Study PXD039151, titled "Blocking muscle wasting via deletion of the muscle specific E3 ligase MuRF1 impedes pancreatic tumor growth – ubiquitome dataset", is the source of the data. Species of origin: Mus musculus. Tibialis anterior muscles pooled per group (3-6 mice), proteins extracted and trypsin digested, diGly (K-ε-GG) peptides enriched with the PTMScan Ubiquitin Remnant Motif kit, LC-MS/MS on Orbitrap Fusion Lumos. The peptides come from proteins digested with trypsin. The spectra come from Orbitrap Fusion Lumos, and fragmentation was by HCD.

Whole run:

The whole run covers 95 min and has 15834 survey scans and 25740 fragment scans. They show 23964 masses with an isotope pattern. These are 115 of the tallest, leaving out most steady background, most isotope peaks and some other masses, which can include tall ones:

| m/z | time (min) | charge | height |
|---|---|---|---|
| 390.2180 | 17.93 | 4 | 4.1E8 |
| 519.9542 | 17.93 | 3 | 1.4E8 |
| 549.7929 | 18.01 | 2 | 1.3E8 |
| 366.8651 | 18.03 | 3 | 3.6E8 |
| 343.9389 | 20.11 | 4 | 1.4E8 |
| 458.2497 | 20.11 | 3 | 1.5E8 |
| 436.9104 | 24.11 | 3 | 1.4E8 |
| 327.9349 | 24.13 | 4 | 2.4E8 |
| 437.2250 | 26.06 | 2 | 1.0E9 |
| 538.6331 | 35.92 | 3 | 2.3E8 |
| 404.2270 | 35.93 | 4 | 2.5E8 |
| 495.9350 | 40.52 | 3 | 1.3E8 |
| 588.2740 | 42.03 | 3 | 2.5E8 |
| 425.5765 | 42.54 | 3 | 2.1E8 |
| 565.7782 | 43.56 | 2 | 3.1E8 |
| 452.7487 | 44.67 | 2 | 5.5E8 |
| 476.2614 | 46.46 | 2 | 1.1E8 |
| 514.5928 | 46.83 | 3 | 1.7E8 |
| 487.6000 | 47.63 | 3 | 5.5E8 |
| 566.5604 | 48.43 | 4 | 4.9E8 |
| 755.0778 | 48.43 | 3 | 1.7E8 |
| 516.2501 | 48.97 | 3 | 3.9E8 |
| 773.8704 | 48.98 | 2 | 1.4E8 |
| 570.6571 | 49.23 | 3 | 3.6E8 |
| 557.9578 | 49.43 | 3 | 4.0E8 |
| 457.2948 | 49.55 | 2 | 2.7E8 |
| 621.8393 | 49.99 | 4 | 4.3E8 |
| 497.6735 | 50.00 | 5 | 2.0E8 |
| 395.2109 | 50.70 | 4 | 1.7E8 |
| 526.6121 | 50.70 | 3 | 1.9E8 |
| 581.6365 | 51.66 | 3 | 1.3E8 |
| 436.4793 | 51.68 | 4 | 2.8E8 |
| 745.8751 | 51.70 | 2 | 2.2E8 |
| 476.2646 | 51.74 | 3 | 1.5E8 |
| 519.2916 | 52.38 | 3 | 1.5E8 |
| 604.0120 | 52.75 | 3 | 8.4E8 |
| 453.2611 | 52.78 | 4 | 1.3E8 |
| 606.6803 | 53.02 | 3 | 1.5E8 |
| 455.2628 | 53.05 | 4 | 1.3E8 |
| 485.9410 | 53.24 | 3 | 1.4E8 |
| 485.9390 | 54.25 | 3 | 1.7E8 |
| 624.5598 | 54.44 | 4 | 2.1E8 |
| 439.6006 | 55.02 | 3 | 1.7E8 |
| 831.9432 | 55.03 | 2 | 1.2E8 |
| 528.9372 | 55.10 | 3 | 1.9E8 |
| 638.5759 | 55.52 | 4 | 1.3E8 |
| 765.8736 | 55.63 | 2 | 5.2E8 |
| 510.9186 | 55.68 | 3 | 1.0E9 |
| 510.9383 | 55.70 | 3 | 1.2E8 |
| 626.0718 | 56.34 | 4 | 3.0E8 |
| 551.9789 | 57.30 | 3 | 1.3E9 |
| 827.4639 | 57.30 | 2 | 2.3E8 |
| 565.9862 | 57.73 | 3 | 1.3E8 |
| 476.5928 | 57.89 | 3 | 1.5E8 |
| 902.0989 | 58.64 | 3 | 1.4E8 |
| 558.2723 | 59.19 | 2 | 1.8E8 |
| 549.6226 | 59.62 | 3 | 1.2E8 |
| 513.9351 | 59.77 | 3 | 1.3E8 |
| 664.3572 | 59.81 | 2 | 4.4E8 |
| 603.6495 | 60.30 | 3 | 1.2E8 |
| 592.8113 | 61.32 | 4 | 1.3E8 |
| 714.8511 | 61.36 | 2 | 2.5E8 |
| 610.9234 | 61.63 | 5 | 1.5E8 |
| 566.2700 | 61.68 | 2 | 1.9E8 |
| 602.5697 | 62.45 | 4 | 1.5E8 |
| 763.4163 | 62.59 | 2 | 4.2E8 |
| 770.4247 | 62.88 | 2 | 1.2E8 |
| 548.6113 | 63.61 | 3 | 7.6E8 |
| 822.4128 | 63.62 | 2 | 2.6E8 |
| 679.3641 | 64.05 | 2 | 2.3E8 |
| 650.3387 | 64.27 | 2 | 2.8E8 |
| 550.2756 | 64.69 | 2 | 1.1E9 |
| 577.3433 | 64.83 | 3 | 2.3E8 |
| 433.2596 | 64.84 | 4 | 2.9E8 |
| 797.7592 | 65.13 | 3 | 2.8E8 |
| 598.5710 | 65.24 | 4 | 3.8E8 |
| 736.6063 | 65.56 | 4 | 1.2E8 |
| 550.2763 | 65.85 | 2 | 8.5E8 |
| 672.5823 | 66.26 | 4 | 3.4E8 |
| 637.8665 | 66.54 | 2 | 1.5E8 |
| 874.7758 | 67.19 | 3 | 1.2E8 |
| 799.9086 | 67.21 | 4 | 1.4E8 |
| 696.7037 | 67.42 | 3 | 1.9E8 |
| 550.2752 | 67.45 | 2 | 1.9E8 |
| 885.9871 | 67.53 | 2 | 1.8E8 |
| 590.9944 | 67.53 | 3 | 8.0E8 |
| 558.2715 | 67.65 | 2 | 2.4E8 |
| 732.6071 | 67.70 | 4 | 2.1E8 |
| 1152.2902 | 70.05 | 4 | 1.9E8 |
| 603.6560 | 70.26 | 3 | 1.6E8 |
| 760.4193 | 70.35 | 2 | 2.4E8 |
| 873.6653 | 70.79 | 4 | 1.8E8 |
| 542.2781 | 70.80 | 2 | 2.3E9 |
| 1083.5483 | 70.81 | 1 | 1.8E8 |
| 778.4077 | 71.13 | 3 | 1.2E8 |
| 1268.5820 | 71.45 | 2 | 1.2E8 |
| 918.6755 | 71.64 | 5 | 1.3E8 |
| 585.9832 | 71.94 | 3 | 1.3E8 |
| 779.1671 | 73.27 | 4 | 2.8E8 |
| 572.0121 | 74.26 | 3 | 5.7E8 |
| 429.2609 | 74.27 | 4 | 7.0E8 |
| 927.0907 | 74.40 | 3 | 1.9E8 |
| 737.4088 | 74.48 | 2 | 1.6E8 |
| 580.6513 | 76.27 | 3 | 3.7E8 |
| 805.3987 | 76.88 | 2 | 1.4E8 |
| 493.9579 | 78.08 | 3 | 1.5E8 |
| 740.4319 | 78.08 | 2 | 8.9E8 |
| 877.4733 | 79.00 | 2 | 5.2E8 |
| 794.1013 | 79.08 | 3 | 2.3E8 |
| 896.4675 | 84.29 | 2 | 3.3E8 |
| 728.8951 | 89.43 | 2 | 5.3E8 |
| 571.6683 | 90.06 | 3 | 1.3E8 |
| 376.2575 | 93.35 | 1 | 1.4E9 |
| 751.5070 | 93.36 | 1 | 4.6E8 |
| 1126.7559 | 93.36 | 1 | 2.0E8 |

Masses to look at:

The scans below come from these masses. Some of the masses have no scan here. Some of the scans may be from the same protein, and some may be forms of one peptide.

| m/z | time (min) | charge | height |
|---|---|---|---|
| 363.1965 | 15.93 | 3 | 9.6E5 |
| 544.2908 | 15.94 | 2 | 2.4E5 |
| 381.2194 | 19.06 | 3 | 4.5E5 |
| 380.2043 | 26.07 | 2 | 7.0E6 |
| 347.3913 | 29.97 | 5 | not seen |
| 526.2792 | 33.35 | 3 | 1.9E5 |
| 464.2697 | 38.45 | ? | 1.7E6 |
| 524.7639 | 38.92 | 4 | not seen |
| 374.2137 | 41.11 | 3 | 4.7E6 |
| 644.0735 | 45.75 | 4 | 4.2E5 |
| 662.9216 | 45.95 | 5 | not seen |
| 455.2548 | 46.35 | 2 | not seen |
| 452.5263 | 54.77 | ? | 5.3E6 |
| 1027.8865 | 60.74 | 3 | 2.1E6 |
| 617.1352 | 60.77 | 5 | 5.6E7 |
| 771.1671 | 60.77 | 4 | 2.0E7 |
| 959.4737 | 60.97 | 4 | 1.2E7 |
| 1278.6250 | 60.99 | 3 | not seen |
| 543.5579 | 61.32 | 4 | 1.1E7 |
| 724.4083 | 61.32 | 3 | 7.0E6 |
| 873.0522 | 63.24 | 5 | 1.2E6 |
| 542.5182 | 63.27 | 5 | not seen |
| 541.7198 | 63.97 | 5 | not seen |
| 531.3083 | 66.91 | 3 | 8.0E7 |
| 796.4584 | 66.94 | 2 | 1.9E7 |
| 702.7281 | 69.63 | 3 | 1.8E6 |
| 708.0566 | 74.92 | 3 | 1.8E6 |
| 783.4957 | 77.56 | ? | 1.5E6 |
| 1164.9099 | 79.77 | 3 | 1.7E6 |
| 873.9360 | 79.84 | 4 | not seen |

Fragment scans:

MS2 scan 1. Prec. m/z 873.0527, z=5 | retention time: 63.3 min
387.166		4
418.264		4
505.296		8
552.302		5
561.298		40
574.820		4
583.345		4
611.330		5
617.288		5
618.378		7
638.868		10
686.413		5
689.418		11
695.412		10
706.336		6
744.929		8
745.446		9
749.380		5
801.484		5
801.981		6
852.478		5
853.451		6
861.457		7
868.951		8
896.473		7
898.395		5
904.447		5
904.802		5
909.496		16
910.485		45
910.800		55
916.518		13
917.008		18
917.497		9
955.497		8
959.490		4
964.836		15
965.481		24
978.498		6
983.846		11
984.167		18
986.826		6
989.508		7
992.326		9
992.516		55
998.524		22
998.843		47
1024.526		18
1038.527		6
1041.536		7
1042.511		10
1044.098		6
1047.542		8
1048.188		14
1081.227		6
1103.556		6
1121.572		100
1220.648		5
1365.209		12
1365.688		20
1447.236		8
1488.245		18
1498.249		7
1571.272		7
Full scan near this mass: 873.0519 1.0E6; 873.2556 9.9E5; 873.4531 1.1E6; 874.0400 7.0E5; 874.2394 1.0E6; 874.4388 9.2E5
Ranking:
* ITISHVGRFHKLVIDDVRPEDEGDYTFVPDGYALSLSAK via the M+1 peak | 99%
Explained peaks: y4 (418.264) | y5 (505.296) | y6 (618.378) | y7 (689.418) | y8 (852.478) | y9 (909.496) | y10 (1024.526) | y11 (1121.572) | y11(2+) (561.298) | y12 (1220.648) | b10(2+) (574.820) | b11(2+) (638.868) | b12(2+) (695.412) | b13(2+) (744.929) | b14(2+) (801.484) | b16(2+) (916.518) | b18(2+) (1044.098) | b24(2+) (1365.209) | b24(3+) (910.485) | b25(3+) (964.836) | b26(3+) (998.524) | b27(3+) (1047.542) | y11-18 (1103.556) | b12-18(2+) (686.413) | b26-18(2+) (1488.245) | int. PDGYAL (617.288) | b14(2+) iso1 (801.981)

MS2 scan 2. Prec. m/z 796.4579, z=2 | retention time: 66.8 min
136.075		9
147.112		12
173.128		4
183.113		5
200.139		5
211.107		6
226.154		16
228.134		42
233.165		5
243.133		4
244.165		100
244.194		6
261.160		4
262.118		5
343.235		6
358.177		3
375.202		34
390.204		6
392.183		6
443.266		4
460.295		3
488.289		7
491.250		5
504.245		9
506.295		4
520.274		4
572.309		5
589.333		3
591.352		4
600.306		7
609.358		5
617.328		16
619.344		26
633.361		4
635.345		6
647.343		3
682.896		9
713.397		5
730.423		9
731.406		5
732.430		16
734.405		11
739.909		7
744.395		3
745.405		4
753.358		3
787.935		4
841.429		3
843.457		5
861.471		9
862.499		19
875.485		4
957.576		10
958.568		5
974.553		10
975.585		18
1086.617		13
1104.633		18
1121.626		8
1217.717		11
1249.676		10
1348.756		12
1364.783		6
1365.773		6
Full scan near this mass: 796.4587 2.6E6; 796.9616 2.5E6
Ranking:
* LNFLEIKVEYVPK | 99%
Explained peaks: y1 (147.112) | y2 (244.165) | y3 (343.235) | y4 (506.295) | y5 (635.345) | y6 (734.405) | y7 (862.499) | y8 (975.585) | y9 (1104.633) | y10 (1217.717) | y10(2+) (609.358) | y11 (1364.783) | y11(2+) (682.896) | y12(2+) (739.909) | b2 (228.134) | b3 (375.202) | b4 (488.289) | b5 (617.328) | b6 (730.423) | b8 (957.576) | b9 (1086.617) | b10 (1249.676) | b11 (1348.756) | y2-18 (226.154) | y8-17 (958.568) | y12-17(2+) (731.406) | b2-17 (211.107) | b3-17 (358.177) | b5-17 (600.306) | b6-17 (713.397) | a2 (200.139) | a5 (589.333) | p-17(2+) (787.935) | int. FL-28 (233.165) | int. LE (243.133) | int. FL (261.160) | int. NF (262.118) | int. FLE (390.204) | int. VEY (392.183) | int. VEYV (491.250) | int. NFLE (504.245) | int. KVEY (520.274) | immonium Y (136.075)

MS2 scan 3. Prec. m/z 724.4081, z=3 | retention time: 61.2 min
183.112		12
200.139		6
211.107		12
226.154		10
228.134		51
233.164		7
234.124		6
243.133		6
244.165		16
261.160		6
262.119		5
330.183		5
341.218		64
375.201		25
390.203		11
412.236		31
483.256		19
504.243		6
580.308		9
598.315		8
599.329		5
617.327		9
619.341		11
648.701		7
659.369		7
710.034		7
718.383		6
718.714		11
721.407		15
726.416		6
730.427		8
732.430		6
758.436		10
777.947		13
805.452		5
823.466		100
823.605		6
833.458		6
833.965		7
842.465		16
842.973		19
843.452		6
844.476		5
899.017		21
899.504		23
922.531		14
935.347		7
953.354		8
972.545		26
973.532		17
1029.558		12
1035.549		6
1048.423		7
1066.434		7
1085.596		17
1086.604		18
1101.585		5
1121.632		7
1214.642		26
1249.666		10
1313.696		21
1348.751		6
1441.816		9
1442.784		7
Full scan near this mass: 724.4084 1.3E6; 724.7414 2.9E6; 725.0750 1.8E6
Relative to scan 2, the neutral mass is about 579.30 Da heavier. The peaks in common include scan 2's b2, b3, b5, b9, b10, b11 and y2. Moved by the same mass: that scan's y1 to 726.416 (y6 here), y3 to 922.531 (y8 here), y4 to 1085.596 (y9 here), y5 to 1214.642 (y10 here), y6 to 1313.696 (y11 here).
Ranking:
* LNFLEIKVEYVPKQEPPK | 99%
Explained peaks: y2 (244.165) | y3 (341.218) | y5 (598.315) | y6 (726.416) | y7 (823.466) | y7(2+) (412.236) | y8 (922.531) | y9 (1085.596) | y10 (1214.642) | y11 (1313.696) | y12 (1441.816) | y12(2+) (721.407) | y13(2+) (777.947) | y14(2+) (842.465) | y15(2+) (899.017) | y16(2+) (972.545) | y16(3+) (648.701) | y17(2+) (1029.558) | b2 (228.134) | b3 (375.201) | b5 (617.327) | b9 (1086.604) | b10 (1249.666) | b11 (1348.751) | y2-18 (226.154) | y5-18 (580.308) | y7-18 (805.452) | y14-18(2+) (833.458) | y14-17(2+) (833.965) | b2-17 (211.107) | b14-17(2+) (842.973) | a2 (200.139) | int. FL-28 (233.164) | int. NF-28 (234.124) | int. LE (243.133) | int. FL (261.160) | int. NF (262.119) | int. FLE (390.203) | int. PKQE (483.256) | int. NFLE (504.243)

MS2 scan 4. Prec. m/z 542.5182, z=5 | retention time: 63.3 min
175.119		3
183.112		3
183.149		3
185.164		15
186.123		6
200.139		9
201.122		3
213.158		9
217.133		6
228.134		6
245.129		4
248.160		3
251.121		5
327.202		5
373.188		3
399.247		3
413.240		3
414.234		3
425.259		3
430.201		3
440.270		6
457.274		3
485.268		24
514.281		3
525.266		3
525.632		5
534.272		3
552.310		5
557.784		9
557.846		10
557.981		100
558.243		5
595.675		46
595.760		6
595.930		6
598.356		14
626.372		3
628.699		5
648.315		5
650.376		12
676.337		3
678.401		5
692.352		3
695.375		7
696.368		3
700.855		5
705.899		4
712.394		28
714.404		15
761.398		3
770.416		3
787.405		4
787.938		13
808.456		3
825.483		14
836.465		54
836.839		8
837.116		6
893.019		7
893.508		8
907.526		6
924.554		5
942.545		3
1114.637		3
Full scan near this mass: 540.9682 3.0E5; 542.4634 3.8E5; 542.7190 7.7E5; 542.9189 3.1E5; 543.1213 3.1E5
Ranking:
* KVGEALNLVIPFQGKPRPQVVW(kyn)TK | 80%
* none of these | 20%
Explained peaks: y2 (248.160) | y9 (1114.637) | y11(2+) (650.376) | y12(2+) (714.404) | y13(2+) (787.938) | y13(3+) (525.632) | y14(2+) (836.465) | y14(3+) (557.981) | y15(2+) (893.019) | y15(3+) (595.675) | y16(2+) (942.545) | y16(3+) (628.699) | b4 (414.234) | b5 (485.268) | b6 (598.356) | b7 (712.394) | b8 (825.483) | b8(2+) (413.240) | b9 (924.554) | y12-17(2+) (705.899) | b7-17 (695.375) | b8-17 (808.456) | b9-17 (907.526) | a5 (457.274) | int. LV-28 (185.164) | int. GK (186.123) | int. LN-28 (200.139) | int. LV (213.158) | int. PF-28 (217.133) | int. LN (228.134) | int. PF (245.129) | int. NLV (327.202) | int. PFQ (373.188)

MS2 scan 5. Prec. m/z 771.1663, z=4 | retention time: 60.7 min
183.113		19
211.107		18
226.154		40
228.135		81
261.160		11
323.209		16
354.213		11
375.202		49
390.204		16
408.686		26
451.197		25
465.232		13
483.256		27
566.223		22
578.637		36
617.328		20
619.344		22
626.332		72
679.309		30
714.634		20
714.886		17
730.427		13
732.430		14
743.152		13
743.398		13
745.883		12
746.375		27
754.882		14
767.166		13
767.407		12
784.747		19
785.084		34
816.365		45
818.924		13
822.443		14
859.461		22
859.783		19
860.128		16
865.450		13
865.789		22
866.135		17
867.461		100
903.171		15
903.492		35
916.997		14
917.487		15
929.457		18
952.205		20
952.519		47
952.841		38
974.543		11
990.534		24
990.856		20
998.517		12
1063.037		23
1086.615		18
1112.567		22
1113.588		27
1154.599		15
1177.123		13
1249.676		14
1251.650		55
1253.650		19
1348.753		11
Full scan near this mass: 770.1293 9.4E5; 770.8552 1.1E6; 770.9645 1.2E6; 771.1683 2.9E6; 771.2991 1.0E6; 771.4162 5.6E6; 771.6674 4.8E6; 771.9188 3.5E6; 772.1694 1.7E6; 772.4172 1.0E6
Compared with scan 3, the neutral mass is about 910.43 Da heavier. Shared peaks include that scan's b2, b3, b5, b9, b10 and b11. Moved by the same mass, divided by the ion's charge: scan 3's y2 to 1154.599 (y10 here), y3 to 1251.650 (y11 here), y7(2+) to 867.461 (y15(2+) here).
Ranking:
* LNFLEIKVEYVPKQEPPKIHLDC(cam)SGK | 99%
Explained peaks: y4 (451.197) | y5 (566.223) | y6 (679.309) | y7 (816.365) | y7(2+) (408.686) | y8 (929.457) | y8(2+) (465.232) | y10 (1154.599) | y11 (1251.650) | y11(2+) (626.332) | y13(2+) (754.882) | y14(2+) (818.924) | y15(2+) (867.461) | y15(3+) (578.637) | y16(2+) (916.997) | y17(2+) (998.517) | y18(2+) (1063.037) | y19(2+) (1112.567) | y20(3+) (784.747) | y21(3+) (822.443) | y22(3+) (865.450) | b2 (228.135) | b3 (375.202) | b5 (617.328) | b9 (1086.615) | b10 (1249.676) | b11 (1348.753) | y13-18(2+) (745.883) | y13-17(2+) (746.375) | b2-17 (211.107) | b12-17(2+) (714.886) | int. PK (226.154) | int. FL (261.160) | int. PPK (323.209) | int. PKQ (354.213) | int. FLE (390.204) | int. PKQE (483.256) | y20(3+) iso1 (785.084) | y22(3+) iso1 (865.789)

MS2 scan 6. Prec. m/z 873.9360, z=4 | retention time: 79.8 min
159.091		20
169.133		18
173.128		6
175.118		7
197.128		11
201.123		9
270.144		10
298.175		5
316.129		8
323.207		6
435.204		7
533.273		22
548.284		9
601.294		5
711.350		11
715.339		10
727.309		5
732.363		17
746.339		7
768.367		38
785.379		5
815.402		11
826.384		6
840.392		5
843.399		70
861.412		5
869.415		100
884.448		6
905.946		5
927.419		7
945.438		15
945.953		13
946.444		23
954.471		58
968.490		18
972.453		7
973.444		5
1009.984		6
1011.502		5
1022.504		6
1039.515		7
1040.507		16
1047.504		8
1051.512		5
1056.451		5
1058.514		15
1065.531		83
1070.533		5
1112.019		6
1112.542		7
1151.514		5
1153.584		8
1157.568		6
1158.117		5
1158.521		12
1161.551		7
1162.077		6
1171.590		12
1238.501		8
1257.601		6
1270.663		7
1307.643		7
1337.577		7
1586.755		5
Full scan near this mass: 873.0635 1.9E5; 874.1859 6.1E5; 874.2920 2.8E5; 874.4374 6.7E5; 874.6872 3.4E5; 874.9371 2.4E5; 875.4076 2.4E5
Ranking:
* VTSVGEDWAILVWEPPKYDGGQPVTGYLMER | 99%
Explained peaks: y1 (175.118) | y3 (435.204) | y4 (548.284) | y5 (711.350) | y6 (768.367) | y7 (869.415) | y8 (968.490) | y9 (1065.531) | y9(2+) (533.273) | y12 (1307.643) | y16(2+) (905.946) | y17(2+) (954.471) | y19(2+) (1112.019) | y20(2+) (1161.551) | b2 (201.123) | b9 (945.438) | b10 (1058.514) | b11 (1171.590) | b12 (1270.663) | y17-17(2+) (945.953) | y18-18(2+) (1009.984) | b3-18 (270.144) | b9-18 (927.419) | b10-18 (1040.507) | b11-18 (1153.584) | b29-17(2+) (1586.755) | a2 (173.128) | int. PV-28 (169.133) | int. PV (197.128) | int. PVT (298.175) | int. WE (316.129) | int. PPK (323.207) | int. PPKYD (601.294) | immonium W (159.091)

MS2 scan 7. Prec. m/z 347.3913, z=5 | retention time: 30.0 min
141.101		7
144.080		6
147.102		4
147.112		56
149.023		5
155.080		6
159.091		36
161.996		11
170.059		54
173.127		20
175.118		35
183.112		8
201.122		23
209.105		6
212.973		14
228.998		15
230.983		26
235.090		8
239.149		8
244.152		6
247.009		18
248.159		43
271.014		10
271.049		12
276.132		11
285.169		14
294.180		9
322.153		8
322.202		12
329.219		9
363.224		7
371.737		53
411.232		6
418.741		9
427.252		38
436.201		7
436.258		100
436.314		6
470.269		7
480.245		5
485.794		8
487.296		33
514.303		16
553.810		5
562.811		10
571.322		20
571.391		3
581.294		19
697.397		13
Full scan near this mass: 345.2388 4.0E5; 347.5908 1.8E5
Ranking:
* WYK(gg)NGVEVRPSKR | 99%
Explained peaks: y1 (175.118) | y4 (487.296) | y4(2+) (244.152) | y5(2+) (322.202) | y6(2+) (371.737) | y6(3+) (248.159) | y7(2+) (436.258) | y8(2+) (485.794) | y9(2+) (514.303) | y10(2+) (571.322) | y4-17 (470.269) | y6-17(2+) (363.224) | y7-18(2+) (427.252) | y10-17(2+) (562.811) | a2 (322.153) | immonium W (159.091)

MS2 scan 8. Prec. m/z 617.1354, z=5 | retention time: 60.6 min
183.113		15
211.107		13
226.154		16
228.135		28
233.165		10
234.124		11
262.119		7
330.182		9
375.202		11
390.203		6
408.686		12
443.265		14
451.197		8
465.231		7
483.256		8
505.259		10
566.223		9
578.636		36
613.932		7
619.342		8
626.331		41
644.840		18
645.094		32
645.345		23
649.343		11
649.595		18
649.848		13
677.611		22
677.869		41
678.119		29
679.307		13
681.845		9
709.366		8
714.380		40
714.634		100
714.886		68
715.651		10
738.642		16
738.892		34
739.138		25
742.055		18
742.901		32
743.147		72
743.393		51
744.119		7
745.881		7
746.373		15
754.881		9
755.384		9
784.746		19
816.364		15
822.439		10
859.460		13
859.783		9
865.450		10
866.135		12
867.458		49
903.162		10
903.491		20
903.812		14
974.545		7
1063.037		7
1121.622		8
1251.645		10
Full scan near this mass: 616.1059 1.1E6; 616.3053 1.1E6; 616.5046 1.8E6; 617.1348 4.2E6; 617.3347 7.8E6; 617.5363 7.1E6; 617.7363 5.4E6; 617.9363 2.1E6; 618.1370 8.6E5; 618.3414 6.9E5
The same neutral mass as scan 5, in a different charge state and at about the same time. Recurring here: that scan's y11(2+), y13(2+), y15(2+), y15(3+), y18(2+), y20(3+), y21(3+) and y22(3+).
Ranking:
* LNFLEIKVEYVPKQEPPKIHLDC(cam)SGK | 99%
Explained peaks: y4 (451.197) | y5 (566.223) | y6 (679.307) | y7 (816.364) | y7(2+) (408.686) | y8(2+) (465.231) | y11 (1251.645) | y11(2+) (626.331) | y13(2+) (754.881) | y15(2+) (867.458) | y15(3+) (578.636) | y18(2+) (1063.037) | y19(3+) (742.055) | y20(3+) (784.746) | y21(3+) (822.439) | y22(3+) (865.450) | y23(3+) (903.162) | b2 (228.135) | b3 (375.202) | y12-18(2+) (681.845) | y13-18(2+) (745.881) | y13-17(2+) (746.373) | b2-17 (211.107) | b12-17(2+) (714.886) | int. FLE (390.203) | int. PKQE (483.256) | y13(2+) iso1 (755.384) | y23(3+) iso1 (903.491)

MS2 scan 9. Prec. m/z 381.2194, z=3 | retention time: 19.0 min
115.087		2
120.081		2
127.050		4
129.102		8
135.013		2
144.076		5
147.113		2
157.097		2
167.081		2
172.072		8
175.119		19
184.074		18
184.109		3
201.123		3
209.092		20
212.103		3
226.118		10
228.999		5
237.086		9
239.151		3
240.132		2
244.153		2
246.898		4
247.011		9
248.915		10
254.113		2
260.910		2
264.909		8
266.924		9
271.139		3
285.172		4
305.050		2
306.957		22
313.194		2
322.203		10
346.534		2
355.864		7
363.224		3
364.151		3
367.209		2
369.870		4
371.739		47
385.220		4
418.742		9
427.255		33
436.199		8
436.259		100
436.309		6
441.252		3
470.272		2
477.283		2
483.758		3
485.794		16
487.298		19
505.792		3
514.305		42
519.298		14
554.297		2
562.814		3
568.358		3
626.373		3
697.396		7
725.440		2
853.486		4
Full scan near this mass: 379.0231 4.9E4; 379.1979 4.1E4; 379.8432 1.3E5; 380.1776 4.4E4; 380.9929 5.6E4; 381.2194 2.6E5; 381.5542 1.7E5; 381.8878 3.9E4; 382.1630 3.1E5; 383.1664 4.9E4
Against scan 7, this peptide measures about 591.28 Da lighter. The peaks in common include that scan's y1, y4, y4(2+), y5(2+), y6(2+), y7(2+), y8(2+) and y9(2+).
Ranking:
* NGVEVRPSKR | 99%
Explained peaks: y1 (175.119) | y4 (487.298) | y4(2+) (244.153) | y5(2+) (322.203) | y6(2+) (371.739) | y7(2+) (436.259) | y8(2+) (485.794) | y9(2+) (514.305) | b2 (172.072) | b3 (271.139) | y4-17 (470.272) | y5-17 (626.373) | y5-18(2+) (313.194) | y6-17 (725.440) | y6-17(2+) (363.224) | y7-18(2+) (427.255) | y8-17(2+) (477.283) | y9-17(2+) (505.792) | b3-17 (254.113) | a2 (144.076) | int. GV-28 (129.102) | int. GV (157.097) | int. EVR-18 (367.209) | int. EVR (385.220)

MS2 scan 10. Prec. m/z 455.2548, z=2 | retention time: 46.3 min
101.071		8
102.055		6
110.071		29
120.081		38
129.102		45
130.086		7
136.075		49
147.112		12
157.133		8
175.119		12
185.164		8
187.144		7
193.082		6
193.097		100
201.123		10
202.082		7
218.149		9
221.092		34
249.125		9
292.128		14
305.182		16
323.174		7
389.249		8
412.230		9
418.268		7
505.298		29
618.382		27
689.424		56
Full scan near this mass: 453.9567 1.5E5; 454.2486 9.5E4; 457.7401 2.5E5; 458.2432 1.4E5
Ranking:
* GYALSLSAK | 99%
Explained peaks: y1 (147.112) | y2 (218.149) | y3 (305.182) | y4 (418.268) | y5 (505.298) | y6 (618.382) | y7 (689.424) | b2 (221.092) | b3 (292.128) | y1-18 (129.102) | y1-17 (130.086) | y2-17 (201.123) | a2 (193.097) | immonium Y (136.075)

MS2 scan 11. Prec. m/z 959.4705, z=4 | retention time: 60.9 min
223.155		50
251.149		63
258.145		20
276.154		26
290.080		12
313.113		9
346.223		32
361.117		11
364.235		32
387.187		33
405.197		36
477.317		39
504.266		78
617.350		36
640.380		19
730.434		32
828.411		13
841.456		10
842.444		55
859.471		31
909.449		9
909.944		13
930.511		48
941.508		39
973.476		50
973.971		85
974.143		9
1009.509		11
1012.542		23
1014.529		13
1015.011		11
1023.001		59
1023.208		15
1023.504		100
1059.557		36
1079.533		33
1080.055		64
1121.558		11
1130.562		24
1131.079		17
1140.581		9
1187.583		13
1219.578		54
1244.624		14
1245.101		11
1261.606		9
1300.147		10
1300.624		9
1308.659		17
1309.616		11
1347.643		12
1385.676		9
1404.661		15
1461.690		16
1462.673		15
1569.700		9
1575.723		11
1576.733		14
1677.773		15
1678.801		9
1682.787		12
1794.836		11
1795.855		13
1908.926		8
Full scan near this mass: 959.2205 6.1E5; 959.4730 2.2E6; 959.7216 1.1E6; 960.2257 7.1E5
Ranking:
* HILIYSDVAQ(deam)EDGGRYQVITNGGQC(cam)EAELIVEEK | 70%
* HILIYSDVAQEDGGRYQVITN(deam)GGQC(cam)EAELIVEEK | 10%
* HILIYSDVAQEDGGRYQ(deam)VITNGGQC(cam)EAELIVEEK | 10%
Explained peaks, assuming the first: y2 (276.154) | y3 (405.197) | y4 (504.266) | y5 (617.350) | y6 (730.434) | y7 (859.471) | y8 (930.511) | y9 (1059.557) | y10 (1219.578) | y11 (1347.643) | y12 (1404.661) | y13 (1461.690) | y14 (1575.723) | b2 (251.149) | b3 (364.235) | b4 (477.317) | b5 (640.380) | b7 (842.444) | b8 (941.508) | b9 (1012.542) | b12 (1385.676) | b15(2+) (828.411) | b16(2+) (909.944) | b17(2+) (973.971) | b18(2+) (1023.504) | b19(2+) (1080.055) | b20(2+) (1130.562) | b21(2+) (1187.583) | b23(2+) (1244.624) | b24(2+) (1308.659) | y2-18 (258.145) | y3-18 (387.187) | y7-18 (841.456) | b3-18 (346.223) | b20-18(2+) (1121.558) | b24-17(2+) (1300.147) | a2 (223.155) | int. C(cam)E (290.080) | int. C(cam)EA (361.117) | y14 iso1 (1576.733)

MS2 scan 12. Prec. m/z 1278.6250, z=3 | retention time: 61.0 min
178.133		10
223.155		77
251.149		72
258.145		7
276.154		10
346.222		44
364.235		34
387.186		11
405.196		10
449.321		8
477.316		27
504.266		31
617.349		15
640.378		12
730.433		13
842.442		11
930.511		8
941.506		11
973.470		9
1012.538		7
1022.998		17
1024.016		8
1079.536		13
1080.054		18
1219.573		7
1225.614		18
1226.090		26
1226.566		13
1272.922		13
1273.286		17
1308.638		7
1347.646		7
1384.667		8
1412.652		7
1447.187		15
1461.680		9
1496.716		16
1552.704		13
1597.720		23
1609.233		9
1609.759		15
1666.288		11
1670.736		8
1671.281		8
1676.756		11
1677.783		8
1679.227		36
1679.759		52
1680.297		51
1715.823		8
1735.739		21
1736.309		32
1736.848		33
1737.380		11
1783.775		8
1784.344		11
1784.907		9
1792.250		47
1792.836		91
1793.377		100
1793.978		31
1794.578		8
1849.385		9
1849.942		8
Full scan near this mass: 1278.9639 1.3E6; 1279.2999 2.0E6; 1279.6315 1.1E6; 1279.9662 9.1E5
Ranking:
* HILIYSDVAQEDGGRYQVITNGGQC(cam)EAELIVEEK | 99%
Explained peaks: y2 (276.154) | y3 (405.196) | y4 (504.266) | y5 (617.349) | y6 (730.433) | y8 (930.511) | y10 (1219.573) | y11 (1347.646) | y13 (1461.680) | y15 (1676.756) | y22(2+) (1225.614) | y26(2+) (1447.187) | y27(2+) (1496.716) | y29(2+) (1597.720) | b2 (251.149) | b3 (364.235) | b4 (477.316) | b5 (640.378) | b7 (842.442) | b8 (941.506) | b9 (1012.538) | b12 (1384.667) | b17(2+) (973.470) | b18(2+) (1022.998) | b19(2+) (1079.536) | b28(2+) (1552.704) | b29(2+) (1609.233) | y2-18 (258.145) | y3-18 (387.186) | y30-17(2+) (1670.736) | b3-18 (346.222) | a2 (223.155) | a4 (449.321)

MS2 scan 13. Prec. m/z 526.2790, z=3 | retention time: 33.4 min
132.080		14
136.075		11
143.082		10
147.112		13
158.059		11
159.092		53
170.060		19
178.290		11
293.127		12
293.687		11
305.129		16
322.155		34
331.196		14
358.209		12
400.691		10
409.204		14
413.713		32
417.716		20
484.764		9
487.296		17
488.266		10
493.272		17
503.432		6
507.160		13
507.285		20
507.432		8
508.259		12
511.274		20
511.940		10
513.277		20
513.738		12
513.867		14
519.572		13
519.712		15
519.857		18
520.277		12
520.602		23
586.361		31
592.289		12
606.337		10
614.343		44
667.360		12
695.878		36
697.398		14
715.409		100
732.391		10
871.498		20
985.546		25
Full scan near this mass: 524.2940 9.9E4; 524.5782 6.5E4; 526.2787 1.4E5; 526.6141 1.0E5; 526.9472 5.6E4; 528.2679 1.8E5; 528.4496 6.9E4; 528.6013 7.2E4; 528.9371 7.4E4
Relative to scan 7, the neutral mass is about 156.10 Da lighter. Moved by the same mass, divided by the ion's charge: that scan's y4 to 331.196 (y3 here), y6(2+) to 293.687 (y5(2+) here), y7(2+) to 358.209 (y6(2+) here), y10(2+) to 493.272 (y9(2+) here).
Ranking:
* WYK(gg)NGVEVRPSK | 99%
Explained peaks: y1 (147.112) | y3 (331.196) | y4 (487.296) | y5 (586.361) | y5(2+) (293.687) | y6 (715.409) | y6(2+) (358.209) | y8 (871.498) | y9 (985.546) | y9(2+) (493.272) | y10(2+) (614.343) | y11(2+) (695.878) | b3 (592.289) | y6-18 (697.398) | y9-17(2+) (484.764) | a2 (322.155) | p-18(3+) (520.277) | p-17(3+) (520.602) | int. K(gg)NGV (513.277) | immonium Y (136.075) | immonium W (159.092)

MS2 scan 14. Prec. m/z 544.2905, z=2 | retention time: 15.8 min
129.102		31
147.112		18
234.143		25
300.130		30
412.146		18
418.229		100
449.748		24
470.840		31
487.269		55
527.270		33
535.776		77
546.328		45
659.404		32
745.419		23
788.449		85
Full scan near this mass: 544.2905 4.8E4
Ranking:
* NGQEIKPSSK | 99%
Explained peaks: y1 (147.112) | y2 (234.143) | y4 (418.229) | y5 (546.328) | y6 (659.404) | y7 (788.449) | y9(2+) (487.269) | b3 (300.130) | y1-18 (129.102) | y8-18(2+) (449.748) | b4-17 (412.146) | p-17(2+) (535.776)

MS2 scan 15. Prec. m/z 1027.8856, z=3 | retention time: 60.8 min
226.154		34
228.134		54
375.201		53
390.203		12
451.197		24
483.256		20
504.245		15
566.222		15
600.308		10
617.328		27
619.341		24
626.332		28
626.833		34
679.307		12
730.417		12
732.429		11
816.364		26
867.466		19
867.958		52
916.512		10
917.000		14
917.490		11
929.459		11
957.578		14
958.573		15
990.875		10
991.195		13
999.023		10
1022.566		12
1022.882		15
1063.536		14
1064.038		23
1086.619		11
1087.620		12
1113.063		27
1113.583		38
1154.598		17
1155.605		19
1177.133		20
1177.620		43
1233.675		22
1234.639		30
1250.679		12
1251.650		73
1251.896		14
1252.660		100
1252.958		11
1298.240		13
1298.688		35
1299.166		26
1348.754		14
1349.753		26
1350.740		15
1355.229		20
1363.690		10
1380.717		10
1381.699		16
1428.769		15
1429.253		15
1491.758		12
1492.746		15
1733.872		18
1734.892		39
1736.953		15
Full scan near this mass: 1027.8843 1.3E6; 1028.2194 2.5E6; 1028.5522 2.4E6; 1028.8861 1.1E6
The same neutral mass as scan 5, in a different charge state and at about the same time. Shared peaks include that scan's y6, y7, y8, y10, y11, y11(2+), y15(2+) and y16(2+).
Ranking:
* LNFLEIKVEYVPKQEPPKIHLDC(cam)SGK | 98%
Explained peaks: y4 (451.197) | y5 (566.222) | y6 (679.307) | y7 (816.364) | y8 (929.459) | y10 (1154.598) | y11 (1251.650) | y11(2+) (626.332) | y15(2+) (867.466) | y16(2+) (917.000) | b2 (228.134) | b3 (375.201) | b5 (617.328) | b6 (730.417) | b8 (957.578) | b9 (1086.619) | b11 (1348.754) | y11-17 (1234.639) | b5-17 (600.308) | b12-17 (1428.769) | int. FLE (390.203) | int. PKQE (483.256) | int. NFLE (504.245) | y11(2+) iso1 (626.833) | b9 iso1 (1087.620) | y10 iso1 (1155.605) | y11 iso1 (1252.660)

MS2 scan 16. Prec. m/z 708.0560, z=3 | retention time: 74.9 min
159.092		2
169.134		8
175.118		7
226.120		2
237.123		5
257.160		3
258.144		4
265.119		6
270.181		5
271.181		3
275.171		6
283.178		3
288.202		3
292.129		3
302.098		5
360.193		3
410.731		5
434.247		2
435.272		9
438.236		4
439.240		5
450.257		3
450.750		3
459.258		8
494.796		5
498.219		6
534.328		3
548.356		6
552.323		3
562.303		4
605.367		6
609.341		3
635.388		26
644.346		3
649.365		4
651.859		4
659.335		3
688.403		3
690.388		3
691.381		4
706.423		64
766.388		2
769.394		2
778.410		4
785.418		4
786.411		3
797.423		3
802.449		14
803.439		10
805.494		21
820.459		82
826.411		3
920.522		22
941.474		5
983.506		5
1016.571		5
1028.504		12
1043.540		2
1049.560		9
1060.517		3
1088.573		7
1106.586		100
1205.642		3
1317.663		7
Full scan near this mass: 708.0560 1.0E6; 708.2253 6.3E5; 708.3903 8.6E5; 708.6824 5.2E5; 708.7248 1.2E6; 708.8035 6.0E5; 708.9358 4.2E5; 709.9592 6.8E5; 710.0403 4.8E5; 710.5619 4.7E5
Ranking:
* YTIKVTNPVGEDVASIFLR | 99%
Explained peaks: y1 (175.118) | y2 (288.202) | y3 (435.272) | y4 (548.356) | y5 (635.388) | y7 (805.494) | y8 (920.522) | y9 (1049.560) | y10 (1106.586) | y11 (1205.642) | y12(2+) (651.859) | b2 (265.119) | b5 (605.367) | b6 (706.423) | b7 (820.459) | b7(2+) (410.731) | b8(2+) (459.258) | b9 (1016.571) | b12 (1317.663) | b12(2+) (659.335) | y2-17 (271.181) | y10-18 (1088.573) | b3-18 (360.193) | b6-18 (688.403) | b7-18 (802.449) | b7-17 (803.439) | b8-18(2+) (450.257) | b8-17(2+) (450.750) | a2 (237.123) | int. VAS (258.144) | int. GED (302.098) | int. PVGED (498.219)

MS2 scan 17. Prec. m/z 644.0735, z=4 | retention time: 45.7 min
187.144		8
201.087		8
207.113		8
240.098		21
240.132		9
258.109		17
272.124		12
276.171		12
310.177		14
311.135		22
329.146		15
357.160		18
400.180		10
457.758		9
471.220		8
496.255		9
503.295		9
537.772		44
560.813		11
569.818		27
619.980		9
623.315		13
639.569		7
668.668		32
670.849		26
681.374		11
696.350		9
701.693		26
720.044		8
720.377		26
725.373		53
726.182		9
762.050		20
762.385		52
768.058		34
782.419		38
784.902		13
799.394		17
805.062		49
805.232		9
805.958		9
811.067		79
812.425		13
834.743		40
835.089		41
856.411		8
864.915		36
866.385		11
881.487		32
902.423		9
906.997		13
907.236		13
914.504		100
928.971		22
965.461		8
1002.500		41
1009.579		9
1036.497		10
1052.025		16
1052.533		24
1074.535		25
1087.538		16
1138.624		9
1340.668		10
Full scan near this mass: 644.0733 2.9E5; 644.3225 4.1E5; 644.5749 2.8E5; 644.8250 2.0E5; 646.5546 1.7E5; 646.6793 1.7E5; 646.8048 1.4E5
Ranking:
* AAEQAVFKC(cam)EVSDEKVTGKWYK | 99%
Explained peaks: y2 (310.177) | y3 (496.255) | y5 (681.374) | y6 (782.419) | y7 (881.487) | y8 (1009.579) | y9 (1138.624) | y9(2+) (569.818) | y11 (1340.668) | y11(2+) (670.849) | y12(2+) (720.377) | y13(2+) (784.902) | y14(2+) (864.915) | y15(2+) (928.971) | y16(2+) (1002.500) | y16(3+) (668.668) | y17(2+) (1052.025) | y17(3+) (701.693) | y18(2+) (1087.538) | y18(3+) (725.373) | y19(3+) (768.058) | y20(3+) (811.067) | y21(3+) (834.743) | b3 (272.124) | b4 (400.180) | b5 (471.220) | y9-18(2+) (560.813) | y14-17(2+) (856.411) | p-18(4+) (639.569) | int. AE (201.087) | int. EQ-18 (240.098) | int. EQ (258.109) | int. FK (276.171) | int. AEQ-18 (311.135) | int. AEQ (329.146) | y17(2+) iso1 (1052.533)

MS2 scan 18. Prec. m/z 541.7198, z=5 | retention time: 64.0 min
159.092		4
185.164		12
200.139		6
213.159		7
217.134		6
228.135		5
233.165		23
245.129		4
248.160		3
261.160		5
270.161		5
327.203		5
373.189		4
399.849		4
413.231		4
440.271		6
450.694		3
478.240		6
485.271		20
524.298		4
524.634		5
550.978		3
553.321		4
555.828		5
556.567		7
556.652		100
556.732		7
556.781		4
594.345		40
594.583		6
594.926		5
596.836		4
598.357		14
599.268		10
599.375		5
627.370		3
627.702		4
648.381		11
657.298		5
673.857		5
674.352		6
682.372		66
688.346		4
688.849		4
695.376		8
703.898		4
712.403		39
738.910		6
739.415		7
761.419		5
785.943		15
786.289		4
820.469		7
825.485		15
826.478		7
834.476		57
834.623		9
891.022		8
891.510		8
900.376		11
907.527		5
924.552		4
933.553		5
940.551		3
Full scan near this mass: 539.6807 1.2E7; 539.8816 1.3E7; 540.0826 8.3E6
Ranking:
* KVGEALNLVIPFQGKPRPQVVWTK | 90%
Explained peaks: y2 (248.160) | y9(2+) (555.828) | y11(2+) (648.381) | y13(2+) (785.943) | y13(3+) (524.298) | y14(2+) (834.476) | y14(3+) (556.652) | y15(2+) (891.022) | y15(3+) (594.345) | y16(2+) (940.551) | y16(3+) (627.370) | y22(3+) (826.478) | b5 (485.271) | b6 (598.357) | b7 (712.403) | b8 (825.485) | b9 (924.552) | y12-17(2+) (703.898) | b7-17 (695.376) | b9-17 (907.527) | int. LV-28 (185.164) | int. LN-28 (200.139) | int. LV (213.159) | int. PF-28 (217.134) | int. LN (228.135) | int. PF (245.129) | int. NLV (327.203) | int. PFQ (373.189) | immonium W (159.092) | y13(3+) iso1 (524.634) | y16(3+) iso1 (627.702)

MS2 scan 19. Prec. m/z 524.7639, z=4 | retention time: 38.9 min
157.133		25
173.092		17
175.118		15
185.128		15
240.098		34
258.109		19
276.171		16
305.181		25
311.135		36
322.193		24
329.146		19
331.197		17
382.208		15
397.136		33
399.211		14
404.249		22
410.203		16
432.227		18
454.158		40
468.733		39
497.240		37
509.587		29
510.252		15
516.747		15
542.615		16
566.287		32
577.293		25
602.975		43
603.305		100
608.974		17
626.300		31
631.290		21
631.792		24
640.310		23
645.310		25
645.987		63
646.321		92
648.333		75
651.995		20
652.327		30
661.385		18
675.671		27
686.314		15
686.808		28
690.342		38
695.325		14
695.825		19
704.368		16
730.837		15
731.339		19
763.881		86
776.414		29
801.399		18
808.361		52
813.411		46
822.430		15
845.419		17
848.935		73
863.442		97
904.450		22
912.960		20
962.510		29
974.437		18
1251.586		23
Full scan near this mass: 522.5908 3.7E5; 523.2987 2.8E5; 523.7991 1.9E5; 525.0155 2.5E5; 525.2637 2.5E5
Relative to scan 17, the neutral mass is about 477.24 Da lighter. Moved by the same mass, divided by the ion's charge: that scan's y6 to 305.181 (y3 here), y7 to 404.249 (y4 here), y9 to 661.385 (y6 here), y9(2+) to 331.197 (y6(2+) here), y11 to 863.442 (y8 here).
Ranking:
* AAEQAVFKC(cam)EVSDEKVTGK | 99%
Explained peaks: y3 (305.181) | y4 (404.249) | y6 (661.385) | y6(2+) (331.197) | y7 (776.414) | y8 (863.442) | y8(2+) (432.227) | y9 (962.510) | y11 (1251.586) | y11(2+) (626.300) | y12(2+) (690.342) | y13(2+) (763.881) | y13(3+) (509.587) | y14(2+) (813.411) | y14(3+) (542.615) | y15(2+) (848.935) | y15(3+) (566.287) | y16(2+) (912.960) | y16(3+) (608.974) | y17(3+) (651.995) | y18(3+) (675.671) | y6-18(2+) (322.193) | y16-17(2+) (904.450) | int. AEQ-18 (311.135) | int. AEQ (329.146) | y17(3+) iso1 (652.327)

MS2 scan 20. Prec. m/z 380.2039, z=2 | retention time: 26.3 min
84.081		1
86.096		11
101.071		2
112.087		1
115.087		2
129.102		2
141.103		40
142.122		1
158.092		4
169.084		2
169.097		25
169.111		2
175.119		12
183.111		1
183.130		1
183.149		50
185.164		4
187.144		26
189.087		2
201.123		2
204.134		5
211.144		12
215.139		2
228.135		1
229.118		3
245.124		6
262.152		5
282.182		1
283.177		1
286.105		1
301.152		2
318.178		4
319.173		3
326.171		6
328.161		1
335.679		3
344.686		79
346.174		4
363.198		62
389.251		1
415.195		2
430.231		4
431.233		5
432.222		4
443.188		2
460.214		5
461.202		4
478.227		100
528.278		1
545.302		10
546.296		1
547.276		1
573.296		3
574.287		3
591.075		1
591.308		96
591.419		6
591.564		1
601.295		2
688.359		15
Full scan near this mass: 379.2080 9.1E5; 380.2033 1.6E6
Ranking:
* APLDTSR | 99%
Explained peaks: y1 (175.119) | y2 (262.152) | y3 (363.198) | y4 (478.227) | y5 (591.308) | y6 (688.359) | y6(2+) (344.686) | b2 (169.097) | b3 (282.182) | y1-17 (158.092) | y2-17 (245.124) | y3-17 (346.174) | y4-18 (460.214) | y4-17 (461.202) | y5-18 (573.296) | y5-17 (574.287) | y6-18(2+) (335.679) | a2 (141.103) | int. PL-28 (183.149) | int. TS (189.087) | int. LD-28 (201.123) | int. PL (211.144) | int. LD (229.118) | int. PLD (326.171) | immonium L/I (86.096) | immonium R-17 (112.087)

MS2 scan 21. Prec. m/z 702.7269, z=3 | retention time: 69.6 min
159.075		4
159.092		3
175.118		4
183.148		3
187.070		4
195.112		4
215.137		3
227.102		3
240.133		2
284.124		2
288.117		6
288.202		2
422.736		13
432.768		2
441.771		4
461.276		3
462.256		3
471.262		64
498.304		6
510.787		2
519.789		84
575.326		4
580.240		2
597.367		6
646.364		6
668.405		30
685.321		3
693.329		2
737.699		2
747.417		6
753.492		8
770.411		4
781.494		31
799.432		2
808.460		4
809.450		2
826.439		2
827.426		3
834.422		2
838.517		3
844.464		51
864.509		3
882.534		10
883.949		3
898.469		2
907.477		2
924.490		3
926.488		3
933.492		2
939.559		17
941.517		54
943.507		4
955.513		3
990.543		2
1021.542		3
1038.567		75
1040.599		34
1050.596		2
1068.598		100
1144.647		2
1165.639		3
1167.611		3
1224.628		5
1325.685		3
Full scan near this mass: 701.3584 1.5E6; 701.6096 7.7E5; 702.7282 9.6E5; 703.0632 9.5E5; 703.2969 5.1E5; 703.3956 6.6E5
Ranking:
* LRLDVAITGEPPPTATWLR | 99%
Explained peaks: y1 (175.118) | y2 (288.202) | y4 (575.326) | y5 (646.364) | y6 (747.417) | y7 (844.464) | y7(2+) (422.736) | y8 (941.517) | y8(2+) (471.262) | y9 (1038.567) | y9(2+) (519.789) | y10 (1167.611) | y11 (1224.628) | y12 (1325.685) | b4 (498.304) | b5 (597.367) | b6 (668.405) | b7 (781.494) | b8 (882.534) | b8(2+) (441.771) | b9 (939.559) | b10 (1068.598) | y8-17 (924.490) | y8-18(2+) (462.256) | y9-17 (1021.542) | y9-18(2+) (510.787) | b8-18(2+) (432.768) | b9-18(2+) (461.276) | b10-18 (1050.596) | a7 (753.492) | a10 (1040.599) | int. TG (159.075) | int. GE (187.070) | int. PP (195.112) | int. IT (215.137) | int. EP (227.102) | int. GEP (284.124) | int. TGE (288.117) | immonium W (159.092)

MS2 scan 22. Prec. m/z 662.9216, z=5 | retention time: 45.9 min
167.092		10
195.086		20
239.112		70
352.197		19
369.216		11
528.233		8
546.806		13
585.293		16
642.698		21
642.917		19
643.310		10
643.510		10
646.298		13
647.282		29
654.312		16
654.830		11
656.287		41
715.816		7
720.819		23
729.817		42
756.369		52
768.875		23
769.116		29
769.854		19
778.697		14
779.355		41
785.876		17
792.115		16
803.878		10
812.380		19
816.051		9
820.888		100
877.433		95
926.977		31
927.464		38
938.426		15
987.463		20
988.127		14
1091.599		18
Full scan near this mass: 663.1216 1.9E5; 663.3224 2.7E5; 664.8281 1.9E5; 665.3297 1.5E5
Ranking:
* THIEQRPDC(cam)SSFVIESAERSDEGRYTIK | 90%
Explained peaks: y6(2+) (369.216) | y13(2+) (756.369) | y14(2+) (820.888) | y15(2+) (877.433) | y15(3+) (585.293) | y16(2+) (926.977) | y20(3+) (778.697) | b2 (239.112) | b3 (352.197) | b11(2+) (656.287) | b12(2+) (729.817) | b13(2+) (779.355) | y14-17(2+) (812.380) | b11-18(2+) (647.282) | b12-18(2+) (720.819)

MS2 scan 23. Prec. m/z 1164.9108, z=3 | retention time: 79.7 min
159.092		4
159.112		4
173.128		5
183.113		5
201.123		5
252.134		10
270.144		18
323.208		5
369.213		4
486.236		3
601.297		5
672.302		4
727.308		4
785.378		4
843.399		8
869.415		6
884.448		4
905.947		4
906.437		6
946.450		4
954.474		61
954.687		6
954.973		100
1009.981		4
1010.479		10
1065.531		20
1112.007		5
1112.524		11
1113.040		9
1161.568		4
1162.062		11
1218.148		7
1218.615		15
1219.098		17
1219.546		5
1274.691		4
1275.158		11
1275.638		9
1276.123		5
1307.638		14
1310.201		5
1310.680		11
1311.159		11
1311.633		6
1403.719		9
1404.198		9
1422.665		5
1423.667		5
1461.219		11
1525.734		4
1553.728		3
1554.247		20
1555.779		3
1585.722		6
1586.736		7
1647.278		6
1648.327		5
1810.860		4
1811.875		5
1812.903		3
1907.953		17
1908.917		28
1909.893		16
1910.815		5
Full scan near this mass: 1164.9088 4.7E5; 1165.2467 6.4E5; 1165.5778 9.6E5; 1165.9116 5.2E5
Same neutral mass as scan 6, in a different charge state and at about the same time. Shared peaks include that scan's b2, y7, y9, y12, y16(2+), y17(2+) and y20(2+).
Ranking:
* VTSVGEDWAILVWEPPKYDGGQPVTGYLMER | 90%
Explained peaks: y7 (869.415) | y9 (1065.531) | y12 (1307.638) | y13 (1422.665) | y14 (1585.722) | y16 (1810.860) | y16(2+) (905.947) | y17(2+) (954.474) | y20(2+) (1161.568) | y27(2+) (1553.728) | b2 (201.123) | b17 (1907.953) | y18-18(2+) (1009.981) | y18-17(2+) (1010.479) | b2-18 (183.113) | b3-18 (270.144) | b4-18 (369.213) | b20-18(2+) (1113.040) | a2 (173.128) | int. PPK (323.208) | int. DWAI (486.236) | int. PPKYD (601.297) | immonium W (159.092) | y17(2+) iso1 (954.973) | y20(2+) iso1 (1162.062) | y13 iso1 (1423.667) | y14 iso1 (1586.736) | y16 iso1 (1811.875)

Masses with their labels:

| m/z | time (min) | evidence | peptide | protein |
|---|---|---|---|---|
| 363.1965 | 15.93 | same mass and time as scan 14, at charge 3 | NGQEIKPSSK | Mybpc2 |
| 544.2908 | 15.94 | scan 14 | NGQEIKPSSK | Mybpc2 |
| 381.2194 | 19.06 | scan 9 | NGVEVRPSKR | Mybpc2 |
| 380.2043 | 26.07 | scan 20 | APLDTSR | Mybpc2 |
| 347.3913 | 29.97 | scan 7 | WYK(gg)NGVEVRPSKR | Mybpc2 |
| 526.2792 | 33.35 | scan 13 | WYK(gg)NGVEVRPSK | Mybpc2 |
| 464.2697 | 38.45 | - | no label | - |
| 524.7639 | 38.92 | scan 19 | AAEQAVFKC(cam)EVSDEKVTGK | Mybpc2 |
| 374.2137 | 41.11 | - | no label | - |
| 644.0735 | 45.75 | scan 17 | AAEQAVFKC(cam)EVSDEKVTGKWYK | Mybpc2 |
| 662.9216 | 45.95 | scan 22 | THIEQRPDC(cam)SSFVIESAERSDEGRYTIK | Mybpc2 |
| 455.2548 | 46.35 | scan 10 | GYALSLSAK | Mybpc2 |
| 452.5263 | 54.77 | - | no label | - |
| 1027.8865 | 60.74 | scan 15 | LNFLEIKVEYVPKQEPPKIHLDC(cam)SGK | Mybpc2 |
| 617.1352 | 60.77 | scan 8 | LNFLEIKVEYVPKQEPPKIHLDC(cam)SGK | Mybpc2 |
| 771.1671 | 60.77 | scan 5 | LNFLEIKVEYVPKQEPPKIHLDC(cam)SGK | Mybpc2 |
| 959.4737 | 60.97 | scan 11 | HILIYSDVAQ(deam)EDGGRYQVITNGGQC(cam)EAELIVEEK (site uncertain) | Mybpc2 |
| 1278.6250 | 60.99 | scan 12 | HILIYSDVAQEDGGRYQVITNGGQC(cam)EAELIVEEK | Mybpc2 |
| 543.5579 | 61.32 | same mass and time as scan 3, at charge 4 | LNFLEIKVEYVPKQEPPK | Mybpc2 |
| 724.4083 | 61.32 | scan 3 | LNFLEIKVEYVPKQEPPK | Mybpc2 |
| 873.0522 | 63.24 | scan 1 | ITISHVGRFHKLVIDDVRPEDEGDYTFVPDGYALSLSAK via the M+1 peak | Mybpc2 |
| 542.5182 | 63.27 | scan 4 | KVGEALNLVIPFQGKPRPQVVW(kyn)TK (uncertain) | Mybpc2, if the peptide is right |
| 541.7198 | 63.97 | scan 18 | KVGEALNLVIPFQGKPRPQVVWTK | Mybpc2 |
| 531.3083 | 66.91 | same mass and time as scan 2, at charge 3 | LNFLEIKVEYVPK | Mybpc2 |
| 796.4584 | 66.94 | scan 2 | LNFLEIKVEYVPK | Mybpc2 |
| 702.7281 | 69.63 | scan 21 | LRLDVAITGEPPPTATWLR | Mybpc2 |
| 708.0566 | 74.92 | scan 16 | YTIKVTNPVGEDVASIFLR | Mybpc2 |
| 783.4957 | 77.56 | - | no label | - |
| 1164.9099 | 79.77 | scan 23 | VTSVGEDWAILVWEPPKYDGGQPVTGYLMER | Mybpc2 |
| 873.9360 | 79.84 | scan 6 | VTSVGEDWAILVWEPPKYDGGQPVTGYLMER | Mybpc2 |

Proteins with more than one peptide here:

- Scans 1, 2, 3, 5, 6, 7, 8, 9, 10, 11, 12, 13, 14, 15, 16, 17, 18, 19, 20, 21, 22 and 23: 18 peptides of Myosin-binding protein C, fast-type (Mybpc2, Q5XKE0). These scans cover residues 287-296, 399-432, 447-543, 557-575, 587-629, 642-672, 848-871 and 874-880 of its 1136 residues. Scan 4 may belong here too.